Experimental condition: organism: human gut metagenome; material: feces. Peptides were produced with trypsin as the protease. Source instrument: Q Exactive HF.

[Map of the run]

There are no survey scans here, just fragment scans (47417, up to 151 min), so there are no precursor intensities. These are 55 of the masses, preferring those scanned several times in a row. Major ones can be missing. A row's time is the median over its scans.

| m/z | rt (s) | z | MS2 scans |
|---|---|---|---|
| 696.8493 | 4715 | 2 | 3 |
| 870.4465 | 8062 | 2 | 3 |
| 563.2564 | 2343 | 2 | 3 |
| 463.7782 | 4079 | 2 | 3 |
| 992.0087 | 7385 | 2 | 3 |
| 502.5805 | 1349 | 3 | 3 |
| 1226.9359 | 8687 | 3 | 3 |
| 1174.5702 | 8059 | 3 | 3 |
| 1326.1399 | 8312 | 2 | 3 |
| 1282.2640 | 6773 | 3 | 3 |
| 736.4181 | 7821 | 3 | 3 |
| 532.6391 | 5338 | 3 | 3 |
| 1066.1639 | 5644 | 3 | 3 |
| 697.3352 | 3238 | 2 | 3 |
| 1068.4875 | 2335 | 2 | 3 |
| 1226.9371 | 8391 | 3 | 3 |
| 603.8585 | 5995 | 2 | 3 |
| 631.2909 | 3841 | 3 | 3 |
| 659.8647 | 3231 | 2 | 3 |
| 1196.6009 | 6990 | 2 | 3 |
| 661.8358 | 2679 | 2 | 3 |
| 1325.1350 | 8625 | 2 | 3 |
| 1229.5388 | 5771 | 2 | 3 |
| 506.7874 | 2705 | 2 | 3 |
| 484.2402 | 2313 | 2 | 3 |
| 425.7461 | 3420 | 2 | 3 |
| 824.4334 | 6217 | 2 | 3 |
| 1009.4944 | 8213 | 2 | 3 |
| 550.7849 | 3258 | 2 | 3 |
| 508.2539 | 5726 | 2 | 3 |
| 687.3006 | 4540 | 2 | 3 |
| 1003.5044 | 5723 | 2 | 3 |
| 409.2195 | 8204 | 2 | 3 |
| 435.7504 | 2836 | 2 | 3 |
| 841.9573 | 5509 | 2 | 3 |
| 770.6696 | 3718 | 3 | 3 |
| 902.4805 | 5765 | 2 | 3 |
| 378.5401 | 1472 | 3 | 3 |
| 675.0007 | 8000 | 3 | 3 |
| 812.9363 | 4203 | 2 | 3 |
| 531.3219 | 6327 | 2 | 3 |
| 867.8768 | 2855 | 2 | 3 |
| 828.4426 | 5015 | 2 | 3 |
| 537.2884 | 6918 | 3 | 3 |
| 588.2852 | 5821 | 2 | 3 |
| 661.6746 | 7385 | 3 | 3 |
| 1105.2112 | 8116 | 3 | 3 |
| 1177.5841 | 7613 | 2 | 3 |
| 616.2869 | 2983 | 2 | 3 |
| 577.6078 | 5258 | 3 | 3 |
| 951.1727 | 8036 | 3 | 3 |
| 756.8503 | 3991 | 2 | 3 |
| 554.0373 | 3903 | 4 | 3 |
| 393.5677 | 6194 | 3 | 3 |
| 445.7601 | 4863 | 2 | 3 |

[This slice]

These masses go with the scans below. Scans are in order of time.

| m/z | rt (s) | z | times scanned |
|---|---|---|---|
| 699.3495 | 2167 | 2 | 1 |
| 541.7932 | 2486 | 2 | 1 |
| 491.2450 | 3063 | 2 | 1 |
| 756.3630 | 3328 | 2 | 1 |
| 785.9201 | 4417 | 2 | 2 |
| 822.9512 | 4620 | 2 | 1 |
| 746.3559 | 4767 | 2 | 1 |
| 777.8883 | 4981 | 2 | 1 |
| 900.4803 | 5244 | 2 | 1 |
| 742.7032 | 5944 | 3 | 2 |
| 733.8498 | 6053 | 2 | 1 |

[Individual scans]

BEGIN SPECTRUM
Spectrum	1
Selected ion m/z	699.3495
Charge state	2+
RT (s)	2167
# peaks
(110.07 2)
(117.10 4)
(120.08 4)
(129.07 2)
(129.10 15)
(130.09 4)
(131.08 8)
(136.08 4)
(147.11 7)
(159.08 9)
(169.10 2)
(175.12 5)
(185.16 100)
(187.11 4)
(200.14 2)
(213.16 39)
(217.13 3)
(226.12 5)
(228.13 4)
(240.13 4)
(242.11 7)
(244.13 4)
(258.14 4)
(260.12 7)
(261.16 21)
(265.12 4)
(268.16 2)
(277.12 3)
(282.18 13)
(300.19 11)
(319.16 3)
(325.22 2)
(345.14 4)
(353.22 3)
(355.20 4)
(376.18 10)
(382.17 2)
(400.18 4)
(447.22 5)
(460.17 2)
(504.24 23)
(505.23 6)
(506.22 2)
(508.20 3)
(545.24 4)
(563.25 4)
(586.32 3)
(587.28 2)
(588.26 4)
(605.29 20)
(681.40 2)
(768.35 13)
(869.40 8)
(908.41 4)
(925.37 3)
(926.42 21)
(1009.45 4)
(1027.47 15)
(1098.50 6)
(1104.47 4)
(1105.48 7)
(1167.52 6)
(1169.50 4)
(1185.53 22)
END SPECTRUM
Fragment annotation:
- internal GA, 129.07
- y1-H2O, 129.10
- y1-NH3, 130.09
- internal SA-CO, 131.08
- immonium Y, 136.08
- y1, 147.11
- internal SA, 159.08
- internal VS-H2O, 169.10
- a2, 185.16
- internal VS, 187.11
- b2, 213.16
- internal VSA-H2O, 240.13
- internal SAT-H2O, 242.11
- y2-NH3, 244.13
- internal VSA, 258.14
- internal SAT, 260.12
- y2, 261.16
- internal TY, 265.12
- b3-H2O, 282.18
- b3, 300.19
- internal TGAD, 345.14
- b4-H2O, 353.22
- y3, 376.18
- y4, 447.22
- y5, 504.24
- y10-H2O++, 505.23
- y6-H2O, 587.28
- y6-NH3, 588.26
- y6, 605.29
- y7, 768.35
- y8, 869.40
- y9-H2O, 908.41
- y9, 926.42
- y10-H2O, 1009.45
- y10, 1027.47
- y11, 1098.50
- y12-H2O, 1167.52
- y12, 1185.53
Candidate: LVSATGTYTGADNK (near certain)

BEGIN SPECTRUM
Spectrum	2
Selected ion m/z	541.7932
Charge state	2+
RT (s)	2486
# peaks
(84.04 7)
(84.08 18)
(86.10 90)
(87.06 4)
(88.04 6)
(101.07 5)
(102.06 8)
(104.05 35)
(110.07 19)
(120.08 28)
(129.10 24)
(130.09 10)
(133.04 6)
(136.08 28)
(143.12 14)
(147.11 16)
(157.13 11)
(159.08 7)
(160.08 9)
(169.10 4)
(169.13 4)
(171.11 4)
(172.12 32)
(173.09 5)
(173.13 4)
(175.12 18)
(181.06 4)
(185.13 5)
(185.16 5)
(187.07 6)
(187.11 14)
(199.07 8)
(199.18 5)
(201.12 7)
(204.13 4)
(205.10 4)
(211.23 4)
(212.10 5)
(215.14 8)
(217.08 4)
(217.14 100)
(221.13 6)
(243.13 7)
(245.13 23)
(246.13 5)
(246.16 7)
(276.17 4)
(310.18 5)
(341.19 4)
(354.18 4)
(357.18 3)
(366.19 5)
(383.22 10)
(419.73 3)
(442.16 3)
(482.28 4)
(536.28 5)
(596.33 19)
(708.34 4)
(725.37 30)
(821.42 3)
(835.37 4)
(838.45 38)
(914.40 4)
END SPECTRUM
Fragment annotation:
- immonium E-H2O, 84.04
- immonium L/I, 86.10
- immonium N, 87.06
- immonium E, 102.06
- immonium M, 104.05
- immonium H, 110.07
- y1, 175.12
- internal IE-CO, 215.14
- a2, 217.14
- internal IE, 243.13
- b2, 245.13
- y2, 246.16
- y6-H2O++, 354.18
- internal IEN, 357.18
- y3-NH3, 366.19
- y3, 383.22
- y7++, 419.73
- y4, 482.28
- y5, 596.33
- y6-NH3, 708.34
- y6, 725.37
- y7-NH3, 821.42
- y7, 838.45
Candidate: MIIENVHAR (near certain)

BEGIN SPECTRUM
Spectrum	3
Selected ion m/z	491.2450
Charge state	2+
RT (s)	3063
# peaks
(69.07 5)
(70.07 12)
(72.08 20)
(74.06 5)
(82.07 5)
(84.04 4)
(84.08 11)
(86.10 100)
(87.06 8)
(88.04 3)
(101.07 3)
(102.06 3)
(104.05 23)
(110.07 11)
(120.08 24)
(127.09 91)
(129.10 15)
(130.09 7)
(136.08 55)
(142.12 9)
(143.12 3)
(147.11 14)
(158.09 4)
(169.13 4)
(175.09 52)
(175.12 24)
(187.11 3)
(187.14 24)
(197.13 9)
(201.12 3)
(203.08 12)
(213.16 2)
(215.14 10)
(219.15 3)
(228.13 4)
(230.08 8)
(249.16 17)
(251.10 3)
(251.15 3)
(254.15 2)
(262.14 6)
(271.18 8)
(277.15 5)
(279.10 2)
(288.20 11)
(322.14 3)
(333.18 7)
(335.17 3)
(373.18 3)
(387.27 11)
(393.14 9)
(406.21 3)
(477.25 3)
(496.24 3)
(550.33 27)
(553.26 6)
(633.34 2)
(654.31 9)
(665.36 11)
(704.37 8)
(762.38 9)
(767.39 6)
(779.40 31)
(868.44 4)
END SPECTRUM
Fragment annotation:
- immonium V, 72.08
- immonium L/I, 86.10
- immonium N, 87.06
- immonium D, 88.04
- immonium M, 104.05
- immonium Y, 136.08
- y1-NH3, 158.09
- a2, 175.09
- y1, 175.12
- b2, 203.08
- internal VL, 213.16
- internal ND, 230.08
- internal DY-CO, 251.10
- y2-NH3, 271.18
- internal DY, 279.10
- y2, 288.20
- y3, 387.27
- internal NDY, 393.14
- y4, 550.33
- y5, 665.36
- y6-NH3, 762.38
- y6, 779.40
Candidate: AMNDYVLR (near certain)

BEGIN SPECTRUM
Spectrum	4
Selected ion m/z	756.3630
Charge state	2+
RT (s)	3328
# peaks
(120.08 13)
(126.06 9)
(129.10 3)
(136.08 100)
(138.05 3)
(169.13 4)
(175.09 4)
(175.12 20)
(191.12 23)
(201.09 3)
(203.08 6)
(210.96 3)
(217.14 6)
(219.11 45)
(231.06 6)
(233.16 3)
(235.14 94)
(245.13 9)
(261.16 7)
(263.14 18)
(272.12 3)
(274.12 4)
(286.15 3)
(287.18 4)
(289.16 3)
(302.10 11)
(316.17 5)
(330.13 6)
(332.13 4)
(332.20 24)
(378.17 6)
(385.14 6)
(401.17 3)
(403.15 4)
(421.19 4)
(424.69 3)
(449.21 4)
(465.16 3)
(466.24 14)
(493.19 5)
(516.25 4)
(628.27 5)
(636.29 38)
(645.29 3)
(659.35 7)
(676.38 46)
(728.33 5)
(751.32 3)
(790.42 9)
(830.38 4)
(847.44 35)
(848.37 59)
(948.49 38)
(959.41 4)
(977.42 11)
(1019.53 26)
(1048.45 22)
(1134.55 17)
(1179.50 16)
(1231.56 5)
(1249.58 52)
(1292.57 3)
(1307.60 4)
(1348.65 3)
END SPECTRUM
Fragment annotation:
- immonium Y, 136.08
- y1, 175.12
- internal DD, 231.06
- a2, 235.14
- b2-H2O, 245.13
- b2, 263.14
- y2-NH3, 286.15
- internal DDA, 302.10
- internal VDD, 330.13
- b3, 378.17
- internal VDDA, 401.17
- y3-NH3, 449.21
- y3, 466.24
- b4, 493.19
- y5-NH3, 659.35
- y5, 676.38
- y6, 790.42
- y7, 847.44
- y8, 948.49
- y9, 1019.53
- y10, 1134.55
- y11-H2O, 1231.56
- y11, 1249.58
- y12, 1348.65
Candidate: YVDDATGNPLYQR (near certain)

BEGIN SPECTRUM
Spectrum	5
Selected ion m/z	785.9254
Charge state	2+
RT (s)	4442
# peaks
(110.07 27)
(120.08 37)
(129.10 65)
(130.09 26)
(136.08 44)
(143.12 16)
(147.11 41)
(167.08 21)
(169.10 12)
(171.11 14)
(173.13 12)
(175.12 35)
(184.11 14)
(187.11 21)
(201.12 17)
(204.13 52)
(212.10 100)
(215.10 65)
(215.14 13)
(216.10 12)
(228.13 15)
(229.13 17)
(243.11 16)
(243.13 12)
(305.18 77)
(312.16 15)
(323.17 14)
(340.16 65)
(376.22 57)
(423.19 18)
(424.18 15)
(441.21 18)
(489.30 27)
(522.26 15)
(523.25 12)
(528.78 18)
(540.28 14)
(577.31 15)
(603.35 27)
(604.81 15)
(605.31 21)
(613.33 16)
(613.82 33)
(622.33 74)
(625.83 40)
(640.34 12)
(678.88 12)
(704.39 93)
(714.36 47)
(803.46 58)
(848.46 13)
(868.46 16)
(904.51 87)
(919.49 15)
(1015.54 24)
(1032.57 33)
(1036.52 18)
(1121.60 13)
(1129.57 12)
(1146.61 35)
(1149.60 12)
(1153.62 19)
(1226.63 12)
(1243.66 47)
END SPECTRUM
Fragment annotation:
- y1-H2O, 129.10
- y1-NH3, 130.09
- y1, 147.11
- internal TV-CO, 173.13
- internal PN-CO, 184.11
- a2, 187.11
- internal TV, 201.12
- y2, 204.13
- internal PN, 212.10
- b2, 215.10
- internal TN, 216.10
- internal NL, 228.13
- internal NQ, 243.11
- y3, 305.18
- internal PNQ, 340.16
- y4, 376.22
- internal PNQT, 441.21
- y5, 489.30
- internal PNQTV, 540.28
- y6, 603.35
- y12-H2O++, 613.33
- y12-NH3++, 613.82
- y12++, 622.33
- y13++, 678.88
- y7, 704.39
- y8, 803.46
- y9, 904.51
- y10-NH3, 1015.54
- y10, 1032.57
- y11-NH3, 1129.57
- y11, 1146.61
- y12-NH3, 1226.63
- y12, 1243.66
Candidate: VDLPNQTVTNLATGK (near certain)

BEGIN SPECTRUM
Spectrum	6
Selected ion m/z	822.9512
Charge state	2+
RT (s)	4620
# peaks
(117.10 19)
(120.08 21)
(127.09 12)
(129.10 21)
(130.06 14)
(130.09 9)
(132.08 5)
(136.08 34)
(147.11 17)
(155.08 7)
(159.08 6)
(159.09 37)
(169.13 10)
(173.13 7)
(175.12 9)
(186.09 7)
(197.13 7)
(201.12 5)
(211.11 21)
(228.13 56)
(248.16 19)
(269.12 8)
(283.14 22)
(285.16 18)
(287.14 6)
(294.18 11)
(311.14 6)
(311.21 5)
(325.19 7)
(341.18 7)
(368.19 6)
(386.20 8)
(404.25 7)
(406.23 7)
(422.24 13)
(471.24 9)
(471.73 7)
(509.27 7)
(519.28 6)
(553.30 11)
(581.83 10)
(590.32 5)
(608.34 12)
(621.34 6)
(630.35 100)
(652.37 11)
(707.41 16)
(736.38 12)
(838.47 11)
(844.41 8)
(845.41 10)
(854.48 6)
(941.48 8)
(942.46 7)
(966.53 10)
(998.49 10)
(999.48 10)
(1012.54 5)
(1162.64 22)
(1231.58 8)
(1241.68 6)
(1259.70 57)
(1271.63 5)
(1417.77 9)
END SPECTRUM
Fragment annotation:
- immonium F, 120.08
- y1-H2O, 129.10
- y1-NH3, 130.09
- y1, 147.11
- internal GT, 159.08
- internal PV-CO, 169.13
- internal QG, 186.09
- internal PV, 197.13
- b2-NH3, 211.11
- b2, 228.13
- y2, 248.16
- internal QGT-H2O, 269.12
- b3, 285.16
- internal QGT, 287.14
- internal PPV, 294.18
- internal PVQ, 325.19
- b4-H2O, 368.19
- b4, 386.20
- y4, 406.23
- internal PPVQ, 422.24
- internal PPVQS, 509.27
- y5, 553.30
- y11++, 581.83
- internal PPVQSV, 608.34
- y12-H2O++, 621.34
- y12++, 630.35
- y6, 652.37
- y8, 838.47
- y9, 966.53
- y11, 1162.64
- y12-H2O, 1241.68
- y12, 1259.70
- y14, 1417.77
Candidate: VQGTPPVQSVVFSATK (near certain)

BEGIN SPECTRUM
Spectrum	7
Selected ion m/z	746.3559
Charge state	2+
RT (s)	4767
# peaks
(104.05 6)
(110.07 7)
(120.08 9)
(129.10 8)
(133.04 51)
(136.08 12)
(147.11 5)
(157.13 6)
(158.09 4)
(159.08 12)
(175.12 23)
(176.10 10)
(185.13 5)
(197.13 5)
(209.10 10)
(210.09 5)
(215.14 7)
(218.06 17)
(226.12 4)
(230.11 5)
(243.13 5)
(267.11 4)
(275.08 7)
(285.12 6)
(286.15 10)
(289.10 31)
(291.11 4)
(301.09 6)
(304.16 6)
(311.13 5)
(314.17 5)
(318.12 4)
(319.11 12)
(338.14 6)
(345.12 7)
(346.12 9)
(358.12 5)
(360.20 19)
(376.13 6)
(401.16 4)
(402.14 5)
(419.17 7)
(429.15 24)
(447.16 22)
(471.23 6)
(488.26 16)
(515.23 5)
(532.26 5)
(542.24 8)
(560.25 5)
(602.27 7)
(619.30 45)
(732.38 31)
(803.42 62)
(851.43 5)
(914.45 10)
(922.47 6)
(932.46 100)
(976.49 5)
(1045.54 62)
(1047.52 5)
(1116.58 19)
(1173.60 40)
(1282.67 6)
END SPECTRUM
Fragment annotation:
- immonium M, 104.05
- immonium C(cam), 133.04
- internal AI-CO, 157.13
- y1-NH3, 158.09
- b2, 159.08
- y1, 175.12
- internal AI, 185.13
- internal IE-CO, 215.14
- internal GC(+57.02), 218.06
- internal IE, 243.13
- internal GC(+57.02)G, 275.08
- y2-NH3, 286.15
- internal C(+57.02)GA, 289.10
- a3, 291.11
- b3-H2O, 301.09
- internal AIE, 314.17
- b3, 319.11
- internal GC(+57.02)GA, 346.12
- b4-H2O, 358.12
- y3, 360.20
- b4, 376.13
- a5, 419.17
- b5-H2O, 429.15
- b5, 447.16
- y4-NH3, 471.23
- y4, 488.26
- a6, 532.26
- b6-H2O, 542.24
- b6, 560.25
- y5-NH3, 602.27
- y5, 619.30
- y6, 732.38
- y7, 803.42
- y8-H2O, 914.45
- y8, 932.46
- y9, 1045.54
- y10, 1116.58
- y11, 1173.60
Candidate: TGC(+57.02)GAIEAIMQGQR (near certain)

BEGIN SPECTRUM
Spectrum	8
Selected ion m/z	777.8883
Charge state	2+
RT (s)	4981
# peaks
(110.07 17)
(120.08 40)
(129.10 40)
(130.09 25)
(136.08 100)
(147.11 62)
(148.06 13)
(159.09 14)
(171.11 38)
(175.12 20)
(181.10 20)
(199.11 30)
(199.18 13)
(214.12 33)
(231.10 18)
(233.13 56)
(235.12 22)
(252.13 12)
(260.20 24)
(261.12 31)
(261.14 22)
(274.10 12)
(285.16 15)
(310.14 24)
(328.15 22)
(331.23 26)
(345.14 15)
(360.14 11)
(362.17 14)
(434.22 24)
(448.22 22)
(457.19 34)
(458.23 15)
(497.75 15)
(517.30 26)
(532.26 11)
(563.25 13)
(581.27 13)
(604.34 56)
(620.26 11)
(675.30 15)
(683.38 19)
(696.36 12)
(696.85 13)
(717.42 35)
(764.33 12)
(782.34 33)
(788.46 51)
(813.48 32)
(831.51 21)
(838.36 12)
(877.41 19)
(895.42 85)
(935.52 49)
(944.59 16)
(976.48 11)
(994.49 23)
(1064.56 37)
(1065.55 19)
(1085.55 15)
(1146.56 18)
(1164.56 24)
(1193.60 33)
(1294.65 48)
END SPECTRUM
Fragment annotation:
- immonium F, 120.08
- y1-H2O, 129.10
- y1-NH3, 130.09
- immonium Y, 136.08
- y1, 147.11
- internal PT-CO, 171.11
- internal PT-H2O, 181.10
- internal PT, 199.11
- internal TE, 231.10
- a2, 233.13
- y2, 260.20
- internal PTE-H2O, 310.14
- internal PTE, 328.15
- y3, 331.23
- internal TEE, 360.14
- b3, 362.17
- internal PTEE, 457.19
- y5, 517.30
- y6, 604.34
- b5, 620.26
- internal PTEEFA, 675.30
- y13++, 696.36
- y7, 717.42
- y8, 788.46
- b7, 838.36
- y9, 935.52
- y10, 1064.56
- y11, 1193.60
- y12, 1294.65
Candidate: YPTEEFALSGEALK (near certain)

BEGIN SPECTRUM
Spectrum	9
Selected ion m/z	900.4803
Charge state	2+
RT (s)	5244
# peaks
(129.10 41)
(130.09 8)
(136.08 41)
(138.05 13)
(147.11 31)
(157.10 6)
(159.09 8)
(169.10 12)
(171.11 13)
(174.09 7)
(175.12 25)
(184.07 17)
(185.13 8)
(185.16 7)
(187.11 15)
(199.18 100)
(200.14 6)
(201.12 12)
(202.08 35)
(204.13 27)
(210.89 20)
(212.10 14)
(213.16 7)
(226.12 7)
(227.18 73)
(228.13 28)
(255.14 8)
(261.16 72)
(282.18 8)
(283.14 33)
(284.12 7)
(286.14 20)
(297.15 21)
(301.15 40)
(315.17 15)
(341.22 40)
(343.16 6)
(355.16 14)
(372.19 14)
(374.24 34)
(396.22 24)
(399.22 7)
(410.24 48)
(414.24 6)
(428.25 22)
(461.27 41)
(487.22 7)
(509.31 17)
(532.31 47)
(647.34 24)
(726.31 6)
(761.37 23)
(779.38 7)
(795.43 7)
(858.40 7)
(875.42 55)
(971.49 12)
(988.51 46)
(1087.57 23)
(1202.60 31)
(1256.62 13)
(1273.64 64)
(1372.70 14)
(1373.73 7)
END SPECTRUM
Fragment annotation:
- y1-H2O, 129.10
- y1-NH3, 130.09
- y1, 147.11
- internal VA, 171.11
- internal NS-CO, 174.09
- internal NS-H2O, 184.07
- internal VI-CO, 185.16
- y2-NH3, 187.11
- a2, 199.18
- internal IN-CO, 200.14
- internal SI, 201.12
- internal NS, 202.08
- y2, 204.13
- internal VI, 213.16
- b2, 227.18
- internal IN, 228.13
- y3, 261.16
- internal NSV-H2O, 283.14
- internal VAD, 286.14
- internal INS-H2O, 297.15
- internal NSV, 301.15
- internal INS, 315.17
- b3, 341.22
- internal NSVA, 372.19
- y4, 374.24
- internal ADVI, 399.22
- b4-H2O, 410.24
- internal INSV, 414.24
- b4, 428.25
- y5, 461.27
- b5-H2O, 509.31
- y6, 532.31
- y7, 647.34
- y8, 761.37
- b8-NH3, 795.43
- y9-NH3, 858.40
- y9, 875.42
- y10-NH3, 971.49
- y10, 988.51
- y11, 1087.57
- y12, 1202.60
- y13-NH3, 1256.62
- y13, 1273.64
- y14, 1372.70
Candidate: LINSVADVINNDASIGGK (near certain)

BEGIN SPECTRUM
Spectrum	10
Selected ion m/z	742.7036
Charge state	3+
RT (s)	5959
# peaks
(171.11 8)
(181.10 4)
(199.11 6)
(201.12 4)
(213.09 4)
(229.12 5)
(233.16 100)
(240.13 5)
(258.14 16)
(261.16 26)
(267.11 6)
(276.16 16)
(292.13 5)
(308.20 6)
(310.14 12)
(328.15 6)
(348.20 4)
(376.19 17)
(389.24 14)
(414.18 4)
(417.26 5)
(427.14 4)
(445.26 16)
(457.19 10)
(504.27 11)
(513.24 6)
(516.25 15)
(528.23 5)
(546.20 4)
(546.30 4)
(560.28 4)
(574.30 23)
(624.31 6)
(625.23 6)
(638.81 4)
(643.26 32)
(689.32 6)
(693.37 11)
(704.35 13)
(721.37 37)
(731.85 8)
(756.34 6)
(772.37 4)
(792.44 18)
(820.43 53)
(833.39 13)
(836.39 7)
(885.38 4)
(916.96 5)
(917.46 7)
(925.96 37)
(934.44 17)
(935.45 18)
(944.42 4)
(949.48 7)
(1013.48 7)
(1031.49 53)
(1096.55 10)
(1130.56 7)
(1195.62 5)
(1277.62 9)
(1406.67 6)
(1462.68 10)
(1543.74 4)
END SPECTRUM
Fragment annotation:
- internal PT-CO, 171.11
- internal PT-H2O, 181.10
- internal PT, 199.11
- internal LD-CO, 201.12
- internal DP, 213.09
- internal LD, 229.12
- a2, 233.16
- y2-H2O, 258.14
- b2, 261.16
- internal HE, 267.11
- y2, 276.16
- internal PPL, 308.20
- internal DPP, 310.14
- internal PTE, 328.15
- internal PLH, 348.20
- b3, 376.19
- y3, 389.24
- internal HEF, 414.18
- internal PPLH, 445.26
- internal PTEE, 457.19
- y4, 504.27
- internal HEFV, 513.24
- y9++, 516.25
- internal PTEEA, 528.23
- internal PPLHE, 574.30
- internal PLHEF, 624.31
- internal PTEEAD, 643.26
- y6, 704.35
- internal PPLHEF, 721.37
- y13++, 772.37
- a7, 792.44
- b7, 820.43
- y7, 833.39
- y16-H2O++, 916.96
- y16-H2O++ isotope, 917.46
- y16++, 925.96
- y8, 934.44
- b8, 949.48
- y9-H2O, 1013.48
- y9, 1031.49
- b9, 1096.55
- y10, 1130.56
- b10, 1195.62
- y11, 1277.62
- y12, 1406.67
- y13, 1543.74
Candidate: FLDPPLHEFVPTEEADIEK (near certain)

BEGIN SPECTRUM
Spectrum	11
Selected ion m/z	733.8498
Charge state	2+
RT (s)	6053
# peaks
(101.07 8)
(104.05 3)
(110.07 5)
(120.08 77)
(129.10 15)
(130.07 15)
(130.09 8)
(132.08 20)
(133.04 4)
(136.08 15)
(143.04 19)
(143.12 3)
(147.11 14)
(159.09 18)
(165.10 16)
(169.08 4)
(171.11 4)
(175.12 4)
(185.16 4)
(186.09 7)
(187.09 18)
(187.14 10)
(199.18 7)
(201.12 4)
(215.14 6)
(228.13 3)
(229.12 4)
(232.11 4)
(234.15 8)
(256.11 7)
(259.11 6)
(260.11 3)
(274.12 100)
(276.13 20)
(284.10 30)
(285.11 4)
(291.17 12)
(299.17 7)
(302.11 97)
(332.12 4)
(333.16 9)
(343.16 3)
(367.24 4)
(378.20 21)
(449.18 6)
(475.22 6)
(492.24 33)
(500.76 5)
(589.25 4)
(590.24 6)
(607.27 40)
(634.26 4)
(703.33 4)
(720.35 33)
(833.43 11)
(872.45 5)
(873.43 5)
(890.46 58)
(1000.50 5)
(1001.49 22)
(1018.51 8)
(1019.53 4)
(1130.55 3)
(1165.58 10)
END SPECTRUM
Fragment annotation:
- immonium Q, 101.07
- immonium F, 120.08
- y1-H2O, 129.10
- y1-NH3, 130.09
- internal GL-CO, 143.12
- y1, 147.11
- immonium W, 159.09
- internal GL, 171.11
- internal QG, 186.09
- internal ID-CO, 201.12
- internal ID, 229.12
- y2, 234.15
- a2, 274.12
- internal FQ, 276.13
- b2-H2O, 284.10
- y3, 291.17
- internal QGL, 299.17
- b2, 302.11
- internal FQG, 333.16
- internal IDN, 343.16
- y4, 378.20
- b3, 449.18
- y5-NH3, 475.22
- y5, 492.24
- y10-H2O++, 500.76
- y6-NH3, 590.24
- y6, 607.27
- b5, 634.26
- y7-NH3, 703.33
- y7, 720.35
- y8, 833.43
- y9-H2O, 872.45
- y9-NH3, 873.43
- y9, 890.46
- y10-H2O, 1000.50
- y10-NH3, 1001.49
- y10, 1018.51
- y11, 1165.58
Candidate: DWFQGLIDNSGSK (near certain)

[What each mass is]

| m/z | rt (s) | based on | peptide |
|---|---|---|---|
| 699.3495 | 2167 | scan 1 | LVSATGTYTGADNK |
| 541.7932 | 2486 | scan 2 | MIIENVHAR |
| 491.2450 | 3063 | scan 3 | AMNDYVLR |
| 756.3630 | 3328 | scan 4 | YVDDATGNPLYQR |
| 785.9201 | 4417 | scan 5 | VDLPNQTVTNLATGK |
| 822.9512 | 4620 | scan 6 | VQGTPPVQSVVFSATK |
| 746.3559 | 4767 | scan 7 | TGC(+57.02)GAIEAIMQGQR |
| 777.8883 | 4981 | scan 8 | YPTEEFALSGEALK |
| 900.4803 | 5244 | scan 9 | LINSVADVINNDASIGGK |
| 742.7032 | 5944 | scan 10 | FLDPPLHEFVPTEEADIEK |
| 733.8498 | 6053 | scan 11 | DWFQGLIDNSGSK |